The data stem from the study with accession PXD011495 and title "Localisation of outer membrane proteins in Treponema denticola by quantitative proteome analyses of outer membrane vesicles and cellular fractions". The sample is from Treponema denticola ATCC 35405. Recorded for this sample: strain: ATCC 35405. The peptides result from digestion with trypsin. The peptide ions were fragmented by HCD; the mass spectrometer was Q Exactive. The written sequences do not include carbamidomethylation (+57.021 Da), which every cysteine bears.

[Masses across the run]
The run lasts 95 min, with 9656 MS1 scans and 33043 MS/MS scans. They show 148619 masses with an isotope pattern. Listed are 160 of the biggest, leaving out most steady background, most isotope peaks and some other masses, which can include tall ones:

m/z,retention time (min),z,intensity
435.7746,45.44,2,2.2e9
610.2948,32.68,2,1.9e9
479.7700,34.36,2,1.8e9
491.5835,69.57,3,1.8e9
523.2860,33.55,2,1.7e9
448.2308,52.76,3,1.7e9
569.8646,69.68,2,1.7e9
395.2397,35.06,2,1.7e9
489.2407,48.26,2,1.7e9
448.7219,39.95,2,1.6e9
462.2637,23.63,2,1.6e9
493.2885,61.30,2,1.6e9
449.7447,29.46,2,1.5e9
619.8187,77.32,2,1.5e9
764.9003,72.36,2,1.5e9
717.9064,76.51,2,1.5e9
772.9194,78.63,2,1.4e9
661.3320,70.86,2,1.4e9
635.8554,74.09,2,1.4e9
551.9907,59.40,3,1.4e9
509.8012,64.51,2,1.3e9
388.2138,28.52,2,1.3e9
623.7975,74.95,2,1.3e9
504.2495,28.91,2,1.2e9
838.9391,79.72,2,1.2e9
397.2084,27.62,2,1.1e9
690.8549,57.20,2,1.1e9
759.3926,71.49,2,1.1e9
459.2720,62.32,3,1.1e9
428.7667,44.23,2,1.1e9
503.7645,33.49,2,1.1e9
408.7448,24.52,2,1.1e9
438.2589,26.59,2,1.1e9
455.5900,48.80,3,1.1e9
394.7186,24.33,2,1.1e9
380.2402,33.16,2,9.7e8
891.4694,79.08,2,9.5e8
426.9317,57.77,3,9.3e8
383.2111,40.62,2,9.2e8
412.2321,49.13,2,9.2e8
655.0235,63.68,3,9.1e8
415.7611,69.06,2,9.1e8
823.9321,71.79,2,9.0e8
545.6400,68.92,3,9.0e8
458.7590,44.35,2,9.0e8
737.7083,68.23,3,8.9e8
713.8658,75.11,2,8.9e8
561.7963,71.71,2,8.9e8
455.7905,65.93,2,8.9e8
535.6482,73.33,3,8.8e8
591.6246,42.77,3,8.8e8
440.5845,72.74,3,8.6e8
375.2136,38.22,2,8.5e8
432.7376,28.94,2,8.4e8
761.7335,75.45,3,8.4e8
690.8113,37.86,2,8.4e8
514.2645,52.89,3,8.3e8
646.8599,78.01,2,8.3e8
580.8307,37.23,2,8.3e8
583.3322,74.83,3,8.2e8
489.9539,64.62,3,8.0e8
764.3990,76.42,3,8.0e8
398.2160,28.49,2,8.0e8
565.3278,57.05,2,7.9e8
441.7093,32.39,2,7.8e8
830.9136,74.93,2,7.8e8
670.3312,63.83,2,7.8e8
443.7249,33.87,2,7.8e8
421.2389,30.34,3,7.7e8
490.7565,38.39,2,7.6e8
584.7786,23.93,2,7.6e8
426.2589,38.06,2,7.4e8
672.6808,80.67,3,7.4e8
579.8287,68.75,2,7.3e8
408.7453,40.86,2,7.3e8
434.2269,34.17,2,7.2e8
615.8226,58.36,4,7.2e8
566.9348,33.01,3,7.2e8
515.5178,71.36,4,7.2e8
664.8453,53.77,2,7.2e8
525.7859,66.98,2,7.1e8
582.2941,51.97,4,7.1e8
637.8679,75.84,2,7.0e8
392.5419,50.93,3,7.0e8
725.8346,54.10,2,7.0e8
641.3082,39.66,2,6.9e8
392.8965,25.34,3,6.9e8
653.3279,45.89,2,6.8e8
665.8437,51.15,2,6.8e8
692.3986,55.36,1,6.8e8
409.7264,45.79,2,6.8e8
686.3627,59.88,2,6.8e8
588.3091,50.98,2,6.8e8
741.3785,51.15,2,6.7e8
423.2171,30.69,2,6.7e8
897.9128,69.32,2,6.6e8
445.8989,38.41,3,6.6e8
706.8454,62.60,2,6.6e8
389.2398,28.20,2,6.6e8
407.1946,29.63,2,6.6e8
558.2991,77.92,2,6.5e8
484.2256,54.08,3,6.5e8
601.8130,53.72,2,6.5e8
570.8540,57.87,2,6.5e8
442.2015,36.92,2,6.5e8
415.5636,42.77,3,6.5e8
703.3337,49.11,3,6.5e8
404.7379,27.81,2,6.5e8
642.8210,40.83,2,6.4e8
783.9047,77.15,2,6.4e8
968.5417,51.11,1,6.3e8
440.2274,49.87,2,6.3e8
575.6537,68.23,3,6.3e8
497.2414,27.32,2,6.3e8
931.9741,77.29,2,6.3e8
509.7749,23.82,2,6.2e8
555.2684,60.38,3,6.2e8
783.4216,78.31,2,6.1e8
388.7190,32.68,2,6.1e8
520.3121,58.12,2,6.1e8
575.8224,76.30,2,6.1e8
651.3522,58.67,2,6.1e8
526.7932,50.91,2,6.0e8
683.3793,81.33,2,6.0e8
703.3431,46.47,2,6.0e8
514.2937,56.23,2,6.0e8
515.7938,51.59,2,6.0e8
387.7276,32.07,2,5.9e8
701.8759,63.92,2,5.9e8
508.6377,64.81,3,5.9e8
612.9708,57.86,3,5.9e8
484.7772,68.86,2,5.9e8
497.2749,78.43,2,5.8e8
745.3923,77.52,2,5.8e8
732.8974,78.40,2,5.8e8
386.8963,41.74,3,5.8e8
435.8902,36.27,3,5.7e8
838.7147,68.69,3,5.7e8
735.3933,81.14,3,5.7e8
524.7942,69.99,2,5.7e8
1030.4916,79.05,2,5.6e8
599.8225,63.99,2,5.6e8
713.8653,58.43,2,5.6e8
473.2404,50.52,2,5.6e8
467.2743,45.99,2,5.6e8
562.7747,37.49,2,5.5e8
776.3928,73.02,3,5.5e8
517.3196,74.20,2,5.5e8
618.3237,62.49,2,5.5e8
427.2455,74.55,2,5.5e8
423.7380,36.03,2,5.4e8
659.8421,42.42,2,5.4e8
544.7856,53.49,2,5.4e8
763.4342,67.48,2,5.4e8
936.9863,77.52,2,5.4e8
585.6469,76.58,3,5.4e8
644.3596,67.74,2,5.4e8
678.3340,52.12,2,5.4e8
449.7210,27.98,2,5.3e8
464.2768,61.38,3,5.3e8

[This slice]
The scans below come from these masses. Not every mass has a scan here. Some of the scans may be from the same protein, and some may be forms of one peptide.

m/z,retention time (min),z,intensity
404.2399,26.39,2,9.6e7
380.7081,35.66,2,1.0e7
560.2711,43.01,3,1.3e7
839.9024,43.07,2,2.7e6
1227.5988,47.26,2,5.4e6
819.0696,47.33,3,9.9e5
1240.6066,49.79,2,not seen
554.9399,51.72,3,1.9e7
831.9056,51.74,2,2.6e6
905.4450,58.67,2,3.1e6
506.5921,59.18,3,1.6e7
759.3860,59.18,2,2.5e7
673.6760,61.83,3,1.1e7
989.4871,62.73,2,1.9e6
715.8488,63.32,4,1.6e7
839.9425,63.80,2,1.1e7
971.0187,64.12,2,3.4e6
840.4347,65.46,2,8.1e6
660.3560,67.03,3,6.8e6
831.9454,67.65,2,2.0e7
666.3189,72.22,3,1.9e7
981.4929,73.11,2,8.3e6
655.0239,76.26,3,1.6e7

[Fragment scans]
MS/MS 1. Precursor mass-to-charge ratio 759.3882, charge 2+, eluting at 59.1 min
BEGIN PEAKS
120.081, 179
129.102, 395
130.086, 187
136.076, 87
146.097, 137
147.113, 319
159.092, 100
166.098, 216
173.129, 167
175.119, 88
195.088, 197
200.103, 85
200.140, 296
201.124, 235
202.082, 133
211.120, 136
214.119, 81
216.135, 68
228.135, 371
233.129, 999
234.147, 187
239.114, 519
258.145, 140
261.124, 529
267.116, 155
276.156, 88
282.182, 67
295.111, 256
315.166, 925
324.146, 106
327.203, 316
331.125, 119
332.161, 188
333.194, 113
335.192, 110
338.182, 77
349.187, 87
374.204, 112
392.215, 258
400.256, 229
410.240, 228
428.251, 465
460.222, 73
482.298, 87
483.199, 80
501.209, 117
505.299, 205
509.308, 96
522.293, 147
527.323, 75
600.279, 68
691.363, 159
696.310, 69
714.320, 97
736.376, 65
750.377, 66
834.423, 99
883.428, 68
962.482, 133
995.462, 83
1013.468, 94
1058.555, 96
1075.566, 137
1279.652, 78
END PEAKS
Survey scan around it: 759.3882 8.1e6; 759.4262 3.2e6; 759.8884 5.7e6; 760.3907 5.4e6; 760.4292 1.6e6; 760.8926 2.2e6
Best match: HTFDVNLGEIGTSK
Certainty: secure
Other possibilities: none found
From: Flagellar hook protein FlgE (flgE, F7IUZ4)
Explained peaks:
- y1, 147.113
- y2, 234.147
- y3, 335.192
- y4, 392.215
- y5, 505.299
- y7, 691.363
- y12, 1279.652
- b2, 239.114
- b4, 501.209
- b5, 600.279
- b6, 714.320
- b9, 1013.468
- y1-H2O, 129.102
- y1-NH3, 130.086
- y2-H2O, 216.135
- y4-H2O, 374.204
- b4-H2O, 483.199
- b6-H2O, 696.310
- b9-H2O, 995.462
- a2, 211.120
- p-H2O++, 750.377
- int(VNL), 327.203
- F immonium, 120.081

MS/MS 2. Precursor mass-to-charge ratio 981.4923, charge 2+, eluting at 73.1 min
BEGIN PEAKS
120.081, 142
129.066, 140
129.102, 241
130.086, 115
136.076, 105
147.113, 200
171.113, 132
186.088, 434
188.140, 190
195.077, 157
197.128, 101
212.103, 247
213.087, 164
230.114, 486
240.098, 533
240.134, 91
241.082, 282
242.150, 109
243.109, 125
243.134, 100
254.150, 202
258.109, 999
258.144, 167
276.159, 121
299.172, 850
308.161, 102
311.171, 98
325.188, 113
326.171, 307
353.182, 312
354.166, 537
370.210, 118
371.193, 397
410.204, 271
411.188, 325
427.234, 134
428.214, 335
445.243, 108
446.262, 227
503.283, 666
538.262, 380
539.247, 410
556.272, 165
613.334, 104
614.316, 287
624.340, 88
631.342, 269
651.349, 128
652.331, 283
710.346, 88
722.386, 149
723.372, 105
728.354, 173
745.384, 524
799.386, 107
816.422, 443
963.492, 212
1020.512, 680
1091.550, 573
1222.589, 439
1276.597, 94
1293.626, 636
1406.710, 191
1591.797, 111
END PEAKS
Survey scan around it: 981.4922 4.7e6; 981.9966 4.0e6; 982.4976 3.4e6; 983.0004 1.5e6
Best match: QEIGQIAMAGFANQGGLEK
Certainty: secure
Other possibilities: none found
From: Flagellar hook protein FlgE (flgE, F7IUZ4)
Explained peaks:
- y1, 147.113
- y2, 276.159
- y4, 446.262
- y5, 503.283
- y6, 631.342
- y7, 745.384
- y8, 816.422
- y9, 963.492
- y10, 1020.512
- y11, 1091.550
- y12, 1222.589
- y13, 1293.626
- y14, 1406.710
- y16, 1591.797
- b2, 258.109
- b3, 371.193
- b4, 428.214
- b5, 556.272
- y1-H2O, 129.102
- y1-NH3, 130.086
- y2-H2O, 258.144
- y6-H2O, 613.334
- y6-NH3, 614.316
- y7-NH3, 728.354
- y13-NH3, 1276.597
- b2-H2O, 240.098
- b2-NH3, 241.082
- b3-H2O, 353.182
- b3-NH3, 354.166
- b4-H2O, 410.204
- b4-NH3, 411.188
- b5-H2O, 538.262
- b5-NH3, 539.247
- b6-H2O, 651.349
- b6-NH3, 652.331
- b7-H2O, 722.386
- b7-NH3, 723.372
- a2, 230.114
- int(AG), 129.066
- int(IG), 171.113
- int(GQ), 186.088
- int(QI), 242.150
- int(NQ), 243.109
- int(EI), 243.134
- int(IGQ), 299.172
- int(GQIA), 370.210
- F immonium, 120.081

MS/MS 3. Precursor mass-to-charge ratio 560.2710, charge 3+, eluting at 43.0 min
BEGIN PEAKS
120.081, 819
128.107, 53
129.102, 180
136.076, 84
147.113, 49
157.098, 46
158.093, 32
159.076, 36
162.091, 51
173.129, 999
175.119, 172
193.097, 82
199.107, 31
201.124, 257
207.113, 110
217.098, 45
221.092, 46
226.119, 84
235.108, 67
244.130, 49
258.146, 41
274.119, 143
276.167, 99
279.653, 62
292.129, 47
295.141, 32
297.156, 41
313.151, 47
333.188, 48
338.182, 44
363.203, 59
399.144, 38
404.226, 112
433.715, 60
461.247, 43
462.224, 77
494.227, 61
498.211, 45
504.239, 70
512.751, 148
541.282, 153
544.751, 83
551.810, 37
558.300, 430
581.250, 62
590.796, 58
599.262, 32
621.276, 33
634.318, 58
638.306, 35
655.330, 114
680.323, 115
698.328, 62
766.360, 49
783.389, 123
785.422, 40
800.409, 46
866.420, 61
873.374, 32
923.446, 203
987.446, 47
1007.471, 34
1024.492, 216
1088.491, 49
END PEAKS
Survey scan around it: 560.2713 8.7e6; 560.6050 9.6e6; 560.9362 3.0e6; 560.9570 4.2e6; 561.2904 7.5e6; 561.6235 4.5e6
Best match: SLFSGVTGM[Oxidation]QNHQTR
Certainty: secure
Other possibilities: none found
From: Flagellar hook protein FlgE (flgE, F7IUZ4)
Explained peaks:
- y1, 175.119
- y2, 276.167
- y3, 404.226
- y4, 541.282
- y5, 655.330
- y6, 783.389
- y8, 987.446
- y8++, 494.227
- y9, 1088.491
- y9++, 544.751
- b2, 201.124
- y1-NH3, 158.093
- y5-NH3, 638.306
- y6-NH3, 766.360
- y7-CH4SO, 866.420
- y8-CH4SO, 923.446
- y8-CH4SO++, 462.224
- y9-CH4SO, 1024.492
- y9-CH4SO++, 512.751
- a2, 173.129
- int(GV-CO), 129.102
- int(GV), 157.098
- int(TG), 159.076
- int(FS-CO), 207.113
- int(FS-H2O), 217.098
- int(SGV-H2O), 226.119
- int(FS), 235.108
- int(SGV), 244.130
- int(GVT), 258.146
- int(FSG-H2O), 274.119
- int(FSG), 292.129
- F immonium, 120.081
Likely interfering peptide: NM[Oxidation]HVTVPTNIPQASR (3+), giving y3 333.188, b3 399.144, y4 461.247, b4 498.211, y5 558.300, b5 599.262, b6 698.328

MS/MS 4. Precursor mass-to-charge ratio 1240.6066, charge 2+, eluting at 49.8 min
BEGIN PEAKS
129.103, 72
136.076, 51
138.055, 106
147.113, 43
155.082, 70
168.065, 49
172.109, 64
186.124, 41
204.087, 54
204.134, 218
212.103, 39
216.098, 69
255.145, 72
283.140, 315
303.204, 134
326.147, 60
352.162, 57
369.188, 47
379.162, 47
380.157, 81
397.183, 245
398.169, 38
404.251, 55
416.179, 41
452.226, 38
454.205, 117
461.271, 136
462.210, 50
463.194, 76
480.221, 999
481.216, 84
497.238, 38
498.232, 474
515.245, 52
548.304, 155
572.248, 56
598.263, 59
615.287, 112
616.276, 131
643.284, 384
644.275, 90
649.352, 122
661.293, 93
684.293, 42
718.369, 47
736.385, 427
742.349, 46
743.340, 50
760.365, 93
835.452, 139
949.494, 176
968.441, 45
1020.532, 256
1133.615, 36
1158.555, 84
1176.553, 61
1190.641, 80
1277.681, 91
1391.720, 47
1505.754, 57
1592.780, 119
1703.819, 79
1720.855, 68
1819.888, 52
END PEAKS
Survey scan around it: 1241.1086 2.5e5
Best match: [Delta:H(2)C(2)]-AGQNTYVQSNNSGIANVSTSGTVGK
Certainty: probable
Other possibilities: none found
From: Flagellar hook protein FlgE (flgE, F7IUZ4)
Explained peaks:
- y1, 147.113
- y2, 204.134
- y3, 303.204
- y4, 404.251
- y5, 461.271
- y6, 548.304
- y7, 649.352
- y8, 736.385
- y9, 835.452
- y10, 949.494
- y11, 1020.532
- y12, 1133.615
- y13, 1190.641
- y14, 1277.681
- y15, 1391.720
- y16, 1505.754
- y17, 1592.780
- y18, 1720.855
- b2, 155.082
- b3, 283.140
- b4, 397.183
- b5, 498.232
- b6, 661.293
- b7, 760.365
- y1-H2O, 129.103
- y2-H2O, 186.124
- y8-H2O, 718.369
- y18-NH3, 1703.819
- b4-NH3, 380.157
- b5-H2O, 480.221
- b6-H2O, 643.284
- b6-NH3, 644.275
- b7-H2O, 742.349
- b7-NH3, 743.340
- a3, 255.145
- a4, 369.188
- int(NT), 216.098
- int(NTY), 379.162
- Y immonium, 136.076

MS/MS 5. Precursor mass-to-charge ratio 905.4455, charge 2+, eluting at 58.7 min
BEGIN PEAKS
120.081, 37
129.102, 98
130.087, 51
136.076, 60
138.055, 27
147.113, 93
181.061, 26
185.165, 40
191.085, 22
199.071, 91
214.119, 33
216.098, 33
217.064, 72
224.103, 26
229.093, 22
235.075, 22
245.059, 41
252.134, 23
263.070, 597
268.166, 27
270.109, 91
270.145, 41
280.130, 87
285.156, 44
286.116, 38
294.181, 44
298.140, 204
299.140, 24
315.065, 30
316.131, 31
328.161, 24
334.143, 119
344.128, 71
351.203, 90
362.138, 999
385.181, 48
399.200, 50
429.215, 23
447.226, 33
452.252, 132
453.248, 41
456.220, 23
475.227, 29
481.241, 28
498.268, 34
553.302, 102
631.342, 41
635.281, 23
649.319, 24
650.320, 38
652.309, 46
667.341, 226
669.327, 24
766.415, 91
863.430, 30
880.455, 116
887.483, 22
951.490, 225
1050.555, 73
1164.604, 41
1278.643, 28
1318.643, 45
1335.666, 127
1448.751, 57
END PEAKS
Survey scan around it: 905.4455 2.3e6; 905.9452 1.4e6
Best match: M[Oxidation]DVIGNNVANVNTTGFK
Certainty: secure
Other possibilities: none found
From: Flagellar hook protein FlgE (flgE, F7IUZ4)
Explained peaks:
- y1, 147.113
- y2, 294.181
- y3, 351.203
- y4, 452.252
- y5, 553.302
- y6, 667.341
- y7, 766.415
- y8, 880.455
- y9, 951.490
- y10, 1050.555
- y11, 1164.604
- y12, 1278.643
- y13, 1335.666
- y14, 1448.751
- b2, 263.070
- b3, 362.138
- b4, 475.227
- y1-H2O, 129.102
- y1-NH3, 130.087
- y6-NH3, 650.320
- y8-NH3, 863.430
- y13-NH3, 1318.643
- b2-CH4SO, 199.071
- b2-H2O, 245.059
- b3-CH4SO, 298.140
- b3-H2O, 344.128
- a2, 235.075
- a3, 334.143
- a4, 447.226
- int(NV), 214.119
- int(NT), 216.098
- int(NN), 229.093
- int(IGN), 285.156
- int(GNN), 286.116
- int(NNV), 328.161
- int(GNNV), 385.181
- int(IGNN), 399.200
- F immonium, 120.081

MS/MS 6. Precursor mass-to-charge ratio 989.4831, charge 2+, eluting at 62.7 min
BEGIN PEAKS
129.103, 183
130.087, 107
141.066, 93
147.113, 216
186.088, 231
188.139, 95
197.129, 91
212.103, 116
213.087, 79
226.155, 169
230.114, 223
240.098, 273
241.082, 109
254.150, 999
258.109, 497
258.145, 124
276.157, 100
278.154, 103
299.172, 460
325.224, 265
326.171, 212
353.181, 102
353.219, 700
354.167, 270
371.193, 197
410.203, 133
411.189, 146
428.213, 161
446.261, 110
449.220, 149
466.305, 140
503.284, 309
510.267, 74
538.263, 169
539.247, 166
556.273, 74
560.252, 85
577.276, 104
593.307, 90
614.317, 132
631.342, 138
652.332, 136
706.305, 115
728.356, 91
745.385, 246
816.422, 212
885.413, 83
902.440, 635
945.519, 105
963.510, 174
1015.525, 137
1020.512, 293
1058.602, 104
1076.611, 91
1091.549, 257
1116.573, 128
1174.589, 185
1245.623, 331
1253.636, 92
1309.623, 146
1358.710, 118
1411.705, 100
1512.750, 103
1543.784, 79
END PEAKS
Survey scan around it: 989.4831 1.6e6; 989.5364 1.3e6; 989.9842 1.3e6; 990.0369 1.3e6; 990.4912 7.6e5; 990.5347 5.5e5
Compared with scan 2, the neutral mass is about 15.98 Da heavier. Shared peaks include that scan's y2, y4, y5, y6, y7, y8, y10 and y11. Shifted by that mass: scan 2's y13 to 1309.623.
Best match: QEIGQIAM[Oxidation]AGFANQGGLEK
Certainty: probable
Other possibilities: none found
From: Flagellar hook protein FlgE (flgE, F7IUZ4)
Explained peaks:
- y1, 147.113
- y2, 276.157
- y4, 446.261
- y5, 503.284
- y6, 631.342
- y7, 745.385
- y8, 816.422
- y10, 1020.512
- y11, 1091.549
- y13, 1309.623
- b2, 258.109
- b3, 371.193
- b4, 428.213
- b5, 556.273
- y1-H2O, 129.103
- y1-NH3, 130.087
- y2-H2O, 258.145
- y6-NH3, 614.317
- y7-NH3, 728.356
- y12-CH4SO, 1174.589
- y13-CH4SO, 1245.623
- y14-CH4SO, 1358.710
- y16-CH4SO, 1543.784
- b2-H2O, 240.098
- b2-NH3, 241.082
- b3-H2O, 353.181
- b3-NH3, 354.167
- b4-H2O, 410.203
- b4-NH3, 411.189
- b5-H2O, 538.263
- b5-NH3, 539.247
- b6-NH3, 652.332
- b14-CH4SO, 1411.705
- a2, 230.114
- int(GQ), 186.088
- int(IGQ), 299.172

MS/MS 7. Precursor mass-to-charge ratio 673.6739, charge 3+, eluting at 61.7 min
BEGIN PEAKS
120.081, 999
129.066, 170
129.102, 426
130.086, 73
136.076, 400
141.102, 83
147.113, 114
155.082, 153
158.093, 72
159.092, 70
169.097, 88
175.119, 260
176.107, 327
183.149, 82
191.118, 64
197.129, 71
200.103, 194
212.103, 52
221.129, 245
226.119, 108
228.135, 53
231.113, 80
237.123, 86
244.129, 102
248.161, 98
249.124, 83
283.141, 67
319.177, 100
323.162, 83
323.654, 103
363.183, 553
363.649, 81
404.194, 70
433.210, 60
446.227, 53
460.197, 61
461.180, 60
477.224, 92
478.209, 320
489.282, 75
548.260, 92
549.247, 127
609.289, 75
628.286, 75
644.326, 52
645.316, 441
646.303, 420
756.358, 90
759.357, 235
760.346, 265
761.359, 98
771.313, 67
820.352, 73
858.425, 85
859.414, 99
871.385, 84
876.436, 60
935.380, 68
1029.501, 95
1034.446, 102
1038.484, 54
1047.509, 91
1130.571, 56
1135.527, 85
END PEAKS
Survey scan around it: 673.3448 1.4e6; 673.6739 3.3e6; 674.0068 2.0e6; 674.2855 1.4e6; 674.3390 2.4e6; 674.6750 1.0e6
Best match: AGAFGIDKEGTLVNPAN[Deamidated]GMR
Certainty: probable
Other possibilities: none found
From: Flagellar hook protein FlgE (flgE, F7IUZ4)
Explained peaks:
- y1, 175.119
- y3, 363.183
- y4, 478.209
- y5, 549.247
- y6, 646.303
- y6++, 323.654
- y7, 760.346
- y8, 859.414
- y11, 1130.571
- b2, 129.066
- b3, 200.103
- b5, 404.194
- b11, 1047.509
- y1-NH3, 158.093
- y4-H2O, 460.197
- y4-NH3, 461.180
- b11-H2O, 1029.501
- int(PA-CO), 141.102
- int(PA), 169.097
- int(NP), 212.103
- int(DK), 244.129
- int(NPA), 283.141
- int(FGID), 433.210
- F immonium, 120.081

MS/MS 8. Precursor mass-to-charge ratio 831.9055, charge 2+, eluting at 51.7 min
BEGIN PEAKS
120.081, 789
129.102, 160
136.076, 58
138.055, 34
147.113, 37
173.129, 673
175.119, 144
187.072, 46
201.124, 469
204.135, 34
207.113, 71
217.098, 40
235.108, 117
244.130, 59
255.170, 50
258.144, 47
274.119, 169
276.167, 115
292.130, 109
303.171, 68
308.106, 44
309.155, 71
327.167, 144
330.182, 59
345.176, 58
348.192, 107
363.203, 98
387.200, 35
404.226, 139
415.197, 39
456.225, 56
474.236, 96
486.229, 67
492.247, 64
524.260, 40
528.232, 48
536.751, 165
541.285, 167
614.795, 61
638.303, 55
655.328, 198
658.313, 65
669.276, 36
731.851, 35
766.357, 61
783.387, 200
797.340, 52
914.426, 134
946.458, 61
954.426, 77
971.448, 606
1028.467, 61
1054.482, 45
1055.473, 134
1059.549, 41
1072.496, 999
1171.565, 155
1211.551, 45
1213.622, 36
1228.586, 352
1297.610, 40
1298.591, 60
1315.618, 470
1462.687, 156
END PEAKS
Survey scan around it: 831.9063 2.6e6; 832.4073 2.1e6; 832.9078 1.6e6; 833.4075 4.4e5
Compared with scan 3, this peptide measures about 15.99 Da lighter. Shared peaks include that scan's b2, y1, y2, y3, y4, y5 and y6. Shifted by that mass, divided by the ion's charge: scan 3's y8 to 971.448, y8++ to 486.229, y9 to 1072.496, y9++ to 536.751.
Best match: SLFSGVTGMQNHQTR
Certainty: secure
Other possibilities: none found
From: Flagellar hook protein FlgE (flgE, F7IUZ4)
Explained peaks:
- y1, 175.119
- y2, 276.167
- y3, 404.226
- y4, 541.285
- y5, 655.328
- y6, 783.387
- y7, 914.426
- y8, 971.448
- y8++, 486.229
- y9, 1072.496
- y9++, 536.751
- y10, 1171.565
- y11, 1228.586
- y11++, 614.795
- y12, 1315.618
- y12++, 658.313
- y13, 1462.687
- y13++, 731.851
- b2, 201.124
- b3, 348.192
- b5, 492.247
- y3-NH3, 387.200
- y4-NH3, 524.260
- y5-NH3, 638.303
- y6-NH3, 766.357
- y8-NH3, 954.426
- y9-H2O, 1054.482
- y9-NH3, 1055.473
- y11-NH3, 1211.551
- y12-H2O, 1297.610
- y12-NH3, 1298.591
- b3-H2O, 330.182
- b5-H2O, 474.236
- a2, 173.129
- int(FS-CO), 207.113
- int(FS-H2O), 217.098
- int(FS), 235.108
- int(SGV), 244.130
- int(GVT), 258.144
- int(FSG-H2O), 274.119
- int(FSG), 292.130
- int(SGVT), 345.176
- F immonium, 120.081

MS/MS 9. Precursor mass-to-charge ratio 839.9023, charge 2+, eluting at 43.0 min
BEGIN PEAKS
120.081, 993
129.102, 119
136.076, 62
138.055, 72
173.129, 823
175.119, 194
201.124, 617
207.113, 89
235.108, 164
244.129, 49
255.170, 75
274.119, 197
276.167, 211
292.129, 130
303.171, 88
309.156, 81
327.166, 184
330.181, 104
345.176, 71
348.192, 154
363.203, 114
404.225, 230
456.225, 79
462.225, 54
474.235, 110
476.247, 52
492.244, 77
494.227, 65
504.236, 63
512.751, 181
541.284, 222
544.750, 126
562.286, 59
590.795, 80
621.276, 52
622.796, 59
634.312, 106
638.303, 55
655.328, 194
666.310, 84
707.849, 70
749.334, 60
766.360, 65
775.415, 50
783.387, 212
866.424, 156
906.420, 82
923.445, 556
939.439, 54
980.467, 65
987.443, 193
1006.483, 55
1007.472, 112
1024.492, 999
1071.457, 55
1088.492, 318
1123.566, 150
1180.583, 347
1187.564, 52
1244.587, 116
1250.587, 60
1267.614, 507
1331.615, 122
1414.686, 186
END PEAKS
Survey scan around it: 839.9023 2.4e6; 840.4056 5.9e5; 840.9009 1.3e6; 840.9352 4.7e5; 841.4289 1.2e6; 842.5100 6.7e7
Same neutral mass as scan 3, at another charge and at about the same time. Shared peaks include that scan's y3, y4, y5, y6, y8, y8++, y9 and y9++.
Best match: SLFSGVTGM[Oxidation]QNHQTR
Certainty: secure
Other possibilities: none found
From: Flagellar hook protein FlgE (flgE, F7IUZ4)
Explained peaks:
- y1, 175.119
- y2, 276.167
- y3, 404.225
- y4, 541.284
- y5, 655.328
- y6, 783.387
- y8, 987.443
- y8++, 494.227
- y9, 1088.492
- y9++, 544.750
- y10, 1187.564
- y11, 1244.587
- y11++, 622.796
- y12, 1331.615
- y12++, 666.310
- b2, 201.124
- b3, 348.192
- b5, 492.244
- y6-NH3, 766.360
- y7-CH4SO, 866.424
- y8-CH4SO, 923.445
- y8-CH4SO++, 462.225
- y9-CH4SO, 1024.492
- y9-NH3, 1071.457
- y9-CH4SO++, 512.751
- y10-CH4SO, 1123.566
- y11-CH4SO, 1180.583
- y11-CH4SO++, 590.795
- y12-CH4SO, 1267.614
- y12-CH4SO++, 634.312
- y13-CH4SO, 1414.686
- b3-H2O, 330.181
- b5-H2O, 474.235
- a2, 173.129
- int(FS-CO), 207.113
- int(FS), 235.108
- int(SGV), 244.129
- int(FSG-H2O), 274.119
- int(FSG), 292.129
- int(SGVT), 345.176
- F immonium, 120.081

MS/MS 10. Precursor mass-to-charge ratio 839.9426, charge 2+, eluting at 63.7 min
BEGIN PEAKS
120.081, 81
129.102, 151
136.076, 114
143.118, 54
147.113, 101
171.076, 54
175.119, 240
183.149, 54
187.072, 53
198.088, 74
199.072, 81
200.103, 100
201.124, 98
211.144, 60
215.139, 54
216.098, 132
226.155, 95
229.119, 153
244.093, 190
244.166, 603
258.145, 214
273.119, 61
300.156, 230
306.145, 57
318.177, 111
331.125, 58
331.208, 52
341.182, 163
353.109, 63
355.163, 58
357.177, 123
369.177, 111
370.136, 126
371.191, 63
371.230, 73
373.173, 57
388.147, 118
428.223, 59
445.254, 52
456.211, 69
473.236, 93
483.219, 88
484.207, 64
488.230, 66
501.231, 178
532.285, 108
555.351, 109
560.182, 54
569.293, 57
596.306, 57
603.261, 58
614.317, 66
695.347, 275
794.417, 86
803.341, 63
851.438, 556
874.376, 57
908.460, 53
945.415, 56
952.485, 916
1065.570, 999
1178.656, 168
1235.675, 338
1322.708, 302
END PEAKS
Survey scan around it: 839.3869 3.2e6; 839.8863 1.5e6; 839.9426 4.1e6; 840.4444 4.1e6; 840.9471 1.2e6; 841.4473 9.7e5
Best match: IDQSGIITGVYSNGVR
Certainty: secure
Other possibilities: none found
From: Flagellar hook protein FlgE (flgE, F7IUZ4)
Explained peaks:
- y1, 175.119
- y3, 331.208
- y4, 445.254
- y5, 532.285
- y6, 695.347
- y7, 794.417
- y8, 851.438
- y9, 952.485
- y10, 1065.570
- y11, 1178.656
- y12, 1235.675
- y13, 1322.708
- b2, 229.119
- b3, 357.177
- b5, 501.231
- b6, 614.317
- y4-NH3, 428.223
- b5-H2O, 483.219
- b5-NH3, 484.207
- b6-H2O, 596.306
- a2, 201.124
- a5, 473.236
- int(QS-H2O), 198.088
- int(IT), 215.139
- int(QS), 216.098
- int(DQ), 244.093
- int(SGI), 258.145
- int(QSG), 273.119
- int(DQS), 331.125
- int(SGII), 371.230
- int(DQSG), 388.147
- Y immonium, 136.076

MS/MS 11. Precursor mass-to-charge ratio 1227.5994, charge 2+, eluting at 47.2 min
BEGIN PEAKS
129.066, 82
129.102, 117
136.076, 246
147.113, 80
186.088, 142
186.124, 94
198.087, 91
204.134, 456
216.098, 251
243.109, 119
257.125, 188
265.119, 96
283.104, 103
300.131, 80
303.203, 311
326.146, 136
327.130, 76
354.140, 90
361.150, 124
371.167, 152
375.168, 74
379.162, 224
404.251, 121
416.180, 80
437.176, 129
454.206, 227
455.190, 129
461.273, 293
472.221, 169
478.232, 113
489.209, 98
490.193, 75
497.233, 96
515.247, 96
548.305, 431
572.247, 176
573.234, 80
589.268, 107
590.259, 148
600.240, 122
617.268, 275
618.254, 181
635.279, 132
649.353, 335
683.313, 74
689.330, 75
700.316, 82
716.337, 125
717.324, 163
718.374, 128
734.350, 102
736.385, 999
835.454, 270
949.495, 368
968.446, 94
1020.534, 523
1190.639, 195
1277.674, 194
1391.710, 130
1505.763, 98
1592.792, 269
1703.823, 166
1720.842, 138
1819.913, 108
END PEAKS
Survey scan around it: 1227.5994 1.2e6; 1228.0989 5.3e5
Compared with scan 4, this peptide measures about 26.01 Da lighter. Recurring here: scan 4's y10, y11, y13, y14, y15, y16, y17 and y18. Moved by the same mass: scan 4's b2 to 129.066, b3 to 257.125, b4 to 371.167, b6 to 635.279, b7 to 734.350.
Best match: AGQNTYVQSNNSGIANVSTSGTVGK
Certainty: secure
Other possibilities: none found
From: Flagellar hook protein FlgE (flgE, F7IUZ4)
Explained peaks:
- y1, 147.113
- y2, 204.134
- y3, 303.203
- y4, 404.251
- y5, 461.273
- y6, 548.305
- y7, 649.353
- y8, 736.385
- y9, 835.454
- y10, 949.495
- y11, 1020.534
- y13, 1190.639
- y14, 1277.674
- y15, 1391.710
- y16, 1505.763
- y17, 1592.792
- y18, 1720.842
- y19, 1819.913
- b2, 129.066
- b3, 257.125
- b4, 371.167
- b6, 635.279
- b7, 734.350
- y1-H2O, 129.102
- y2-H2O, 186.124
- y8-H2O, 718.374
- y18-NH3, 1703.823
- b4-NH3, 354.140
- b5-H2O, 454.206
- b5-NH3, 455.190
- b6-H2O, 617.268
- b6-NH3, 618.254
- b7-H2O, 716.337
- b7-NH3, 717.324
- int(GQ), 186.088
- int(NT-H2O), 198.087
- int(NT), 216.098
- int(QN), 243.109
- int(TY), 265.119
- int(GQN), 300.131
- int(NTY-H2O), 361.150
- int(NTY), 379.162
- int(NTYV), 478.232
- Y immonium, 136.076

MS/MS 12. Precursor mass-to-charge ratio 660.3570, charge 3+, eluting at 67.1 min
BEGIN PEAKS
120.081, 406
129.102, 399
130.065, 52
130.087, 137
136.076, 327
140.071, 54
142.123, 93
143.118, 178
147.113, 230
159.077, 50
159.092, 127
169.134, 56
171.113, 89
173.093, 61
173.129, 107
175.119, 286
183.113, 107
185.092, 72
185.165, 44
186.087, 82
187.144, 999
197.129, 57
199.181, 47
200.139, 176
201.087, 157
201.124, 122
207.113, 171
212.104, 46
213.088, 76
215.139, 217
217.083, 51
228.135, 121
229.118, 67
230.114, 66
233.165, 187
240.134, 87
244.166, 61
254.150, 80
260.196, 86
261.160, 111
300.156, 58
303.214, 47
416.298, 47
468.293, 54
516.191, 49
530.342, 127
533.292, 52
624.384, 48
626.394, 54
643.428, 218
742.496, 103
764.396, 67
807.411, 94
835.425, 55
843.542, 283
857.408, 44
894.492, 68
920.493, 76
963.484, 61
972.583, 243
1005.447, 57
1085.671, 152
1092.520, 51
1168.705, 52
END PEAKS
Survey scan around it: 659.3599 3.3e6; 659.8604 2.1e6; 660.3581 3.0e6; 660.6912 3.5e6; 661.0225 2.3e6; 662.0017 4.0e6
Best match: TIQTSDTM[Oxidation]LETVLNLKR
Certainty: secure
Other possibilities: none found
From: Flagellar hook protein FlgE (flgE, F7IUZ4)
Explained peaks:
- y1, 175.119
- y2, 303.214
- y3, 416.298
- y4, 530.342
- y5, 643.428
- y6, 742.496
- y7, 843.542
- y8, 972.583
- y9, 1085.671
- b2, 215.139
- y3-NH3++, 200.139
- y5-NH3, 626.394
- y10-CH4SO, 1168.705
- b2-H2O, 197.129
- a2, 187.144

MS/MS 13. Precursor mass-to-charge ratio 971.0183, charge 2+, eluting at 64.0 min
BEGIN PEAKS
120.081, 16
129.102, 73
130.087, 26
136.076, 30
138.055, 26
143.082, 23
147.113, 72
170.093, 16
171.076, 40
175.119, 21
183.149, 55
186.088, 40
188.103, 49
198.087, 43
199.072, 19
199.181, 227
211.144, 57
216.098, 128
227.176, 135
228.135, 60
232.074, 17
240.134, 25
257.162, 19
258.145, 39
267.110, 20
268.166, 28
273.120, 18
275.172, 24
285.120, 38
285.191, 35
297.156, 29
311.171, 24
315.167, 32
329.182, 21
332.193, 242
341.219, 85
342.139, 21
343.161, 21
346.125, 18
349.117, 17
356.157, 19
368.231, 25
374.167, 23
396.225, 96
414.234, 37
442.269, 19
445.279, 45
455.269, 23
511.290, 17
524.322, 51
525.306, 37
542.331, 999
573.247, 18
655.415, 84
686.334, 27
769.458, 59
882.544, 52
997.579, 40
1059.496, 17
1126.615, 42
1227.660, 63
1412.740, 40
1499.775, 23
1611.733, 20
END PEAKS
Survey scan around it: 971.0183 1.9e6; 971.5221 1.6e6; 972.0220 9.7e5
Best match: IINTSGQTEDLNIPIGQK
Certainty: secure
Other possibilities: none found
From: Flagellar hook protein FlgE (flgE, F7IUZ4)
Explained peaks:
- y1, 147.113
- y2, 275.172
- y3, 332.193
- y4, 445.279
- y5, 542.331
- y6, 655.415
- y7, 769.458
- y8, 882.544
- y9, 997.579
- y10, 1126.615
- y11, 1227.660
- y13, 1412.740
- y14, 1499.775
- b2, 227.176
- b3, 341.219
- b4, 442.269
- b10, 1059.496
- y1-H2O, 129.102
- y1-NH3, 130.087
- y2-H2O, 257.162
- y2-NH3, 258.145
- y3-NH3, 315.167
- y5-NH3, 525.306
- b5-H2O, 511.290
- a2, 199.181
- int(IP-CO), 183.149
- int(GQ), 186.088
- int(NT-CO), 188.103
- int(NT-H2O), 198.087
- int(IP), 211.144
- int(NT), 216.098
- int(IN), 228.135
- int(PIG), 268.166
- int(SGQ), 273.120
- int(INT-H2O), 311.171
- int(INT), 329.182
- int(DLN), 343.161
- int(TED), 346.125
- int(TSGQ), 374.167
- int(PIGQ), 396.225

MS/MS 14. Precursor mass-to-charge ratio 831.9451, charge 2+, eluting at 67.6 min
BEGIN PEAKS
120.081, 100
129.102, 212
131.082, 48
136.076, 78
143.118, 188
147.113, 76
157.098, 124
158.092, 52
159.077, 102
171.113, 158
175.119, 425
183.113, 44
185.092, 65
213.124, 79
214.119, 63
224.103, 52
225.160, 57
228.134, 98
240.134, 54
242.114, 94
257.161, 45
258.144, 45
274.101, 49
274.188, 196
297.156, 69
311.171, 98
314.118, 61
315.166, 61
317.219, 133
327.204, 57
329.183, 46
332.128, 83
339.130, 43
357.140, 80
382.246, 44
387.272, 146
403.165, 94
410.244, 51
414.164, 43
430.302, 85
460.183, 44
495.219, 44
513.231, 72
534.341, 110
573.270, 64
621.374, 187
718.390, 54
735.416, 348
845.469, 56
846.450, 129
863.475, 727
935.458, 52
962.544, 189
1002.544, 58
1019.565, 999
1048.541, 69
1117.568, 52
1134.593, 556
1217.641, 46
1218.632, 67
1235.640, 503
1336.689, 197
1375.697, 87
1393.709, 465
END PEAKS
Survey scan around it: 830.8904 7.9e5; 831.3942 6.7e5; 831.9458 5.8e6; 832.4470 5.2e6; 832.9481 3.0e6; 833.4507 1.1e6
Best match: VGIGTTDGVQNSFIVR
Certainty: secure
Other possibilities: none found
From: Flagellar hook protein FlgE (flgE, F7IUZ4)
Explained peaks:
- y1, 175.119
- y2, 274.188
- y3, 387.272
- y4, 534.341
- y5, 621.374
- y6, 735.416
- y7, 863.475
- y8, 962.544
- y9, 1019.565
- y10, 1134.593
- y11, 1235.640
- y12, 1336.689
- y13, 1393.709
- b2, 157.098
- b4, 327.204
- y1-NH3, 158.092
- y2-NH3, 257.161
- y6-NH3, 718.390
- y7-H2O, 845.469
- y7-NH3, 846.450
- y9-NH3, 1002.544
- y10-NH3, 1117.568
- y11-H2O, 1217.641
- y13-H2O, 1375.697
- b5-H2O, 410.244
- a2, 129.102
- int(GT-CO), 131.082
- int(GI-CO), 143.118
- int(GT), 159.077
- int(GI), 171.113
- int(VQ), 228.134
- int(TDG), 274.101
- int(GIGT), 329.183
- F immonium, 120.081

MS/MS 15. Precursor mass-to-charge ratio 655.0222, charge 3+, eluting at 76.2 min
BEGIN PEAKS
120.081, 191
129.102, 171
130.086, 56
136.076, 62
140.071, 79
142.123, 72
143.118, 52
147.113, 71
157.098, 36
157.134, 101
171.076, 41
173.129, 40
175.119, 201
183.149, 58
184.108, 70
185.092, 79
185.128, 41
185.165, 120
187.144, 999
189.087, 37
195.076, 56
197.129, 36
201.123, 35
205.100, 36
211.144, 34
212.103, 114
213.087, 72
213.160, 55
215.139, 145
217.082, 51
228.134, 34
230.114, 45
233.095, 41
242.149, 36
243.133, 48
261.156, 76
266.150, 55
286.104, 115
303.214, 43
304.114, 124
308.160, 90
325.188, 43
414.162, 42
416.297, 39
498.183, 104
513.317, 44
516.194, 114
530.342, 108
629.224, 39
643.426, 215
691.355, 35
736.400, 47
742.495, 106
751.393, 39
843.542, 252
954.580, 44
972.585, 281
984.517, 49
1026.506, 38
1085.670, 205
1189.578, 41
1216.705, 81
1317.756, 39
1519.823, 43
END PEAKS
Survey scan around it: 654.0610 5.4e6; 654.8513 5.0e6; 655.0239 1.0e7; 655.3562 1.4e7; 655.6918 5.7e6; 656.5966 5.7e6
Against scan 12, the neutral mass is about 16.00 Da lighter. Shared peaks include that scan's y2, y3, y4, y5, y6, y7, y8 and y9.
Best match: TIQTSDTMLETVLNLKR
Certainty: secure
Other possibilities: none found
From: Flagellar hook protein FlgE (flgE, F7IUZ4)
Explained peaks:
- y1, 175.119
- y2, 303.214
- y3, 416.297
- y4, 530.342
- y5, 643.426
- y6, 742.495
- y7, 843.542
- y8, 972.585
- y9, 1085.670
- y10, 1216.705
- y11, 1317.756
- y13, 1519.823
- b2, 215.139
- y4-NH3, 513.317
- y8-H2O, 954.580
- b2-H2O, 197.129
- b3-H2O, 325.188
- a2, 187.144
- int(TS-H2O), 171.076
- int(TV-CO), 173.129
- int(VL-CO), 185.165
- int(TS), 189.087
- int(TV), 201.123
- int(TM-CO), 205.100
- int(QT-H2O), 212.103
- int(VL), 213.160
- int(DT), 217.082
- int(LN), 228.134
- int(QT), 230.114
- int(TM), 233.095
- int(IQ), 242.149
- int(LE), 243.133
- int(TSD-H2O), 286.104
- int(TSD), 304.114

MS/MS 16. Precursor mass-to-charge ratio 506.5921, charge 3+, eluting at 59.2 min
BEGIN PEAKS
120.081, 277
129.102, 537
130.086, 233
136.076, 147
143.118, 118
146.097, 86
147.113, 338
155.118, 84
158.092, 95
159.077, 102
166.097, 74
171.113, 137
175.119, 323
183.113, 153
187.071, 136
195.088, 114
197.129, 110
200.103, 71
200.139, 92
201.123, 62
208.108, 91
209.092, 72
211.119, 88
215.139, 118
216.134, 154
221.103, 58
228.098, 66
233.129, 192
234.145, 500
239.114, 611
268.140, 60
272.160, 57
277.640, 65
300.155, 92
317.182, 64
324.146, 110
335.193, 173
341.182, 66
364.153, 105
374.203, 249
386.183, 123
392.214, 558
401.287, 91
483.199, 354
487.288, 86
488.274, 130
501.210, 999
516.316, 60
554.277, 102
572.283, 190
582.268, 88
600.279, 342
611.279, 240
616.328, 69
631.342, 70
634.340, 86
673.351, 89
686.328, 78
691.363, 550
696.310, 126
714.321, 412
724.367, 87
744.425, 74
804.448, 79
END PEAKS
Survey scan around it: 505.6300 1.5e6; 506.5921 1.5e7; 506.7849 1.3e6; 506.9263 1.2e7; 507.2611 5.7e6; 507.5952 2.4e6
Same neutral mass as scan 1, in a different charge state and at about the same time. Recurring here: that scan's b4, b5, b6, y1, y2, y3, y4 and y7.
Best match: HTFDVNLGEIGTSK
Certainty: secure
Other possibilities: none found
From: Flagellar hook protein FlgE (flgE, F7IUZ4)
Explained peaks:
- y1, 147.113
- y2, 234.145
- y3, 335.193
- y4, 392.214
- y6, 634.340
- y7, 691.363
- y8, 804.448
- b2, 239.114
- b3, 386.183
- b4, 501.210
- b5, 600.279
- b6, 714.321
- b13++, 686.328
- y1-H2O, 129.102
- y1-NH3, 130.086
- y2-H2O, 216.134
- y3-H2O, 317.182
- y4-H2O, 374.203
- y5-H2O, 487.288
- y5-NH3, 488.274
- y6-H2O, 616.328
- y7-H2O, 673.351
- b2-H2O, 221.103
- b4-H2O, 483.199
- b5-H2O, 582.268
- b6-H2O, 696.310
- a2, 211.119
- a5, 572.283
- int(LG-CO), 143.118
- int(GT), 159.077
- int(LG), 171.113
- int(GE), 187.071
- int(IGT), 272.160
- int(LGE), 300.155
- int(TFD), 364.153
- F immonium, 120.081

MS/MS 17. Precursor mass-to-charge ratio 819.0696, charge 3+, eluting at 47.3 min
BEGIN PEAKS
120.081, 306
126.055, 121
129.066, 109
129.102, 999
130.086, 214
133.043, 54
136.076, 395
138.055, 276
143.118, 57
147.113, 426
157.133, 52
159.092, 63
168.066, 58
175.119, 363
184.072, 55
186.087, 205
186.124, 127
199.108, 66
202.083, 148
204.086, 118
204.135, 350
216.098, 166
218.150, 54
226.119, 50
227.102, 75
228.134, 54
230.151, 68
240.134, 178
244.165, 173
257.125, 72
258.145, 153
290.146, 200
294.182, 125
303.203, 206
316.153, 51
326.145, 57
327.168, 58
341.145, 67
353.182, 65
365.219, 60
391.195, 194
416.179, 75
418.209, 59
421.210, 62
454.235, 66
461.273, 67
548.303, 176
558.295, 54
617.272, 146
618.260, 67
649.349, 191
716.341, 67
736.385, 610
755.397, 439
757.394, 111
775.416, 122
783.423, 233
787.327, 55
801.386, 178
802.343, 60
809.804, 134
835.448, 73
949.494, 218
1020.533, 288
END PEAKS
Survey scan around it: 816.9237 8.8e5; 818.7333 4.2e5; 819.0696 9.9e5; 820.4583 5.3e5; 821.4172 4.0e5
Best match: AGQNTYVQSNNSGIANVSTSGTVGK via the M+1 peak
Certainty: secure
Other possibilities: none found
From: Flagellar hook protein FlgE (flgE, F7IUZ4)
Explained peaks:
- y1, 147.113
- y2, 204.135
- y3, 303.203
- y5, 461.273
- y6, 548.303
- y7, 649.349
- y8, 736.385
- y9, 835.448
- y10, 949.494
- y11, 1020.533
- b2, 129.066
- b3, 257.125
- y1-H2O, 129.102
- y1-NH3, 130.086
- y2-H2O, 186.124
- b6-H2O, 617.272
- b7-H2O, 716.341
- int(SGI-H2O), 240.134
- int(SGI), 258.145
- Y immonium, 136.076

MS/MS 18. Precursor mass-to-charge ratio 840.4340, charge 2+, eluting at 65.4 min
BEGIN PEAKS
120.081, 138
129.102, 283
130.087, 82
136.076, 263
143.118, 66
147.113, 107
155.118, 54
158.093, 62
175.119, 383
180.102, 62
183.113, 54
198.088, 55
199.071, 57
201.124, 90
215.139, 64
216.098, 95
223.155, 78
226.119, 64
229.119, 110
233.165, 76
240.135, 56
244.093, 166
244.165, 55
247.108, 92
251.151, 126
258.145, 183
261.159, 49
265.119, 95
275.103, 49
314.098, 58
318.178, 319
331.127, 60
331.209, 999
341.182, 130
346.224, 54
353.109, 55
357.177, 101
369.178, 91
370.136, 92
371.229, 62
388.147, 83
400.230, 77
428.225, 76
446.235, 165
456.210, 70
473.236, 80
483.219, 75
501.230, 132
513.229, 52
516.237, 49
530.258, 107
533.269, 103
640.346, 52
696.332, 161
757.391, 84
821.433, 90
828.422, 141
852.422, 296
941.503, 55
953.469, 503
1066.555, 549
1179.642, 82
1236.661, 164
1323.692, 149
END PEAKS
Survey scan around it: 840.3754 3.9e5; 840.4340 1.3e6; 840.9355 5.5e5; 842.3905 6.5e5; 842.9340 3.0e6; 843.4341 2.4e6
Compared with scan 10, the neutral mass is about 0.98 Da heavier. Recurring here: scan 10's b2, b3, b5, y1 and y3. Shifted by that mass: that scan's y4 to 446.235, y5 to 533.269, y6 to 696.332, y8 to 852.422, y9 to 953.469.
Best match: IDQSGIITGVYSN[Deamidated]GVR
Certainty: secure
Other possibilities: none found
From: Flagellar hook protein FlgE (flgE, F7IUZ4)
Explained peaks:
- y1, 175.119
- y3, 331.209
- y4, 446.235
- y5, 533.269
- y6, 696.332
- y8, 852.422
- y9, 953.469
- y10, 1066.555
- y11, 1179.642
- y12, 1236.661
- y13, 1323.692
- b2, 229.119
- b3, 357.177
- b5, 501.230
- y1-NH3, 158.093
- y4-H2O, 428.225
- y5-NH3, 516.237
- b5-H2O, 483.219
- a2, 201.124
- a5, 473.236
- int(QS-H2O), 198.088
- int(IT), 215.139
- int(QS), 216.098
- int(SGI-H2O), 240.135
- int(DQ), 244.093
- int(SGI), 258.145
- int(DQS), 331.127
- int(SGII), 371.229
- int(DQSG), 388.147
- Y immonium, 136.076

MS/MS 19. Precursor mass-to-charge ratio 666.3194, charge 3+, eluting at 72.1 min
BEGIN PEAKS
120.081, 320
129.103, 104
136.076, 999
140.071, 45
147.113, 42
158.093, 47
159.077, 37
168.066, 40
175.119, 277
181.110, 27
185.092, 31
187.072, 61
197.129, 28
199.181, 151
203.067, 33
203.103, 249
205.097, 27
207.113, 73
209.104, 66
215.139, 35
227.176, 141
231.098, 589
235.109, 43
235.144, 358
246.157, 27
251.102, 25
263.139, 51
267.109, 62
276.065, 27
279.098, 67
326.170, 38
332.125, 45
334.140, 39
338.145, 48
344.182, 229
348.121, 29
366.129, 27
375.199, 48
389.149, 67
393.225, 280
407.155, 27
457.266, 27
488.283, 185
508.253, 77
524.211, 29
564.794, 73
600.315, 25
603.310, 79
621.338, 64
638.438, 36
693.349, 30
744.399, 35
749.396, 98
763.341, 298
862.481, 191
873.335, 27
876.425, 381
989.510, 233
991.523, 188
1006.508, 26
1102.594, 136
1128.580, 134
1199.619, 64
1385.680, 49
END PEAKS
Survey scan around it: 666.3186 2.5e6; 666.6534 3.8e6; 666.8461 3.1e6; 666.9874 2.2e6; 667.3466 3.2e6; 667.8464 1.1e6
Best match: VYDSFGEAHELQIDFAR
Certainty: secure
Other possibilities: none found
From: Flagellar hook protein FlgE (flgE, F7IUZ4)
Explained peaks:
- y1, 175.119
- y2, 246.157
- y3, 393.225
- y4, 508.253
- y5, 621.338
- y6, 749.396
- y6++, 375.199
- y7, 862.481
- y8, 991.523
- y9, 1128.580
- y9++, 564.794
- y10, 1199.619
- y10++, 600.315
- y12, 1385.680
- y12++, 693.349
- b2, 263.139
- y1-NH3, 158.093
- a2, 235.144
- int(GE-CO), 159.077
- int(AH-CO), 181.110
- int(GE), 187.072
- int(DS), 203.067
- int(FG), 205.097
- int(SF-CO), 207.113
- int(AH), 209.104
- int(SF), 235.109
- int(YD-CO), 251.102
- int(HE), 267.109
- int(YD), 279.098
- int(FGE), 334.140
- int(EAH), 338.145
- int(YDS-H2O), 348.121
- int(YDS), 366.129
- int(DSFG), 407.155
- F immonium, 120.081
- Y immonium, 136.076

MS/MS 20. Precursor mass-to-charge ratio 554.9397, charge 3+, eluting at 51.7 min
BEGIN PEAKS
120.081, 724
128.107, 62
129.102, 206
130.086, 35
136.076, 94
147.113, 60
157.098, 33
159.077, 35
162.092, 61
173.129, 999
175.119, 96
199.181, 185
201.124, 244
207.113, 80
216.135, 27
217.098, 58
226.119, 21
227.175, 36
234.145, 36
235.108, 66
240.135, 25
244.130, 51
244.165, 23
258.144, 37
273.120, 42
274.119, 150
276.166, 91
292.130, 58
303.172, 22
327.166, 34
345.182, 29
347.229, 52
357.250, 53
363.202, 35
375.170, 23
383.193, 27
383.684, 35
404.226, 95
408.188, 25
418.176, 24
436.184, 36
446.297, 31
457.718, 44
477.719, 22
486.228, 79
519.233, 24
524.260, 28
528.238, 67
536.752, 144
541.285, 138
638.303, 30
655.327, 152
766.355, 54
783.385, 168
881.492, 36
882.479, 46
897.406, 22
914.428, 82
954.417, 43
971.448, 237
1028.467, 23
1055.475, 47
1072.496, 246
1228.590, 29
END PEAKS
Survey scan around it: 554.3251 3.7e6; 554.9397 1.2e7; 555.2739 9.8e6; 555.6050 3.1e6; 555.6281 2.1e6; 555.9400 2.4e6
The same neutral mass as scan 8, at another charge and at about the same time. Recurring here: scan 8's y5, y6, y7, y8, y8++, y9, y9++ and y11.
Best match: SLFSGVTGMQNHQTR
Certainty: secure
Other possibilities: none found
From: Flagellar hook protein FlgE (flgE, F7IUZ4)
Explained peaks:
- y1, 175.119
- y2, 276.166
- y3, 404.226
- y4, 541.285
- y5, 655.327
- y6, 783.385
- y7, 914.428
- y7++, 457.718
- y8, 971.448
- y8++, 486.228
- y9, 1072.496
- y9++, 536.752
- y11, 1228.590
- b2, 201.124
- y4-NH3, 524.260
- y5-NH3, 638.303
- y6-NH3, 766.355
- y6-H2O++, 383.193
- y6-NH3++, 383.684
- y7-NH3, 897.406
- y8-NH3, 954.417
- y8-NH3++, 477.719
- y9-NH3, 1055.475
- y9-NH3++, 528.238
- a2, 173.129
- int(GV-CO), 129.102
- int(GV), 157.098
- int(TG), 159.077
- int(FS-CO), 207.113
- int(FS-H2O), 217.098
- int(SGV-H2O), 226.119
- int(FS), 235.108
- int(GVT-H2O), 240.135
- int(SGV), 244.130
- int(GVT), 258.144
- int(FSG-H2O), 274.119
- int(FSG), 292.130
- int(TGMQ), 418.176
- F immonium, 120.081

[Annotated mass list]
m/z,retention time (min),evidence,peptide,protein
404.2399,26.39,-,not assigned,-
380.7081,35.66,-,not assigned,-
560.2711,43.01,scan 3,SLFSGVTGM[Oxidation]QNHQTR,flgE
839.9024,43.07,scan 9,SLFSGVTGM[Oxidation]QNHQTR,flgE
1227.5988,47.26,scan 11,AGQNTYVQSNNSGIANVSTSGTVGK,flgE
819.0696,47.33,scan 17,AGQNTYVQSNNSGIANVSTSGTVGK via the M+1 peak,flgE
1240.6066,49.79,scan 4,[Delta:H(2)C(2)]-AGQNTYVQSNNSGIANVSTSGTVGK,flgE
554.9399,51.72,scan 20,SLFSGVTGMQNHQTR,flgE
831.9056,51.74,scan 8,SLFSGVTGMQNHQTR,flgE
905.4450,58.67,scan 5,M[Oxidation]DVIGNNVANVNTTGFK,flgE
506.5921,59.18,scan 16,HTFDVNLGEIGTSK,flgE
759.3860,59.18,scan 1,HTFDVNLGEIGTSK,flgE
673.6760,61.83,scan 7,AGAFGIDKEGTLVNPAN[Deamidated]GMR,flgE
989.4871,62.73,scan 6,QEIGQIAM[Oxidation]AGFANQGGLEK,flgE
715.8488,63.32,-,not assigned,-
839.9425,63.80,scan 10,IDQSGIITGVYSNGVR,flgE
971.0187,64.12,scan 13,IINTSGQTEDLNIPIGQK,flgE
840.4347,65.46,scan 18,IDQSGIITGVYSN[Deamidated]GVR,flgE
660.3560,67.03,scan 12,TIQTSDTM[Oxidation]LETVLNLKR,flgE
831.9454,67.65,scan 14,VGIGTTDGVQNSFIVR,flgE
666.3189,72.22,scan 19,VYDSFGEAHELQIDFAR,flgE
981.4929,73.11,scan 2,QEIGQIAMAGFANQGGLEK,flgE
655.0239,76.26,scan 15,TIQTSDTMLETVLNLKR,flgE

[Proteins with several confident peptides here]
- Scans 1, 2, 3, 4, 5, 6, 7, 8, 9, 10, 11, 12, 13, 14, 15, 16, 17, 18, 19 and 20: 11 peptides of Flagellar hook protein FlgE (flgE, F7IUZ4). These scans cover residues 4-35, 115-134, 148-165, 207-223, 249-264, 310-323, 353-412 and 447-463 of its 463 residues.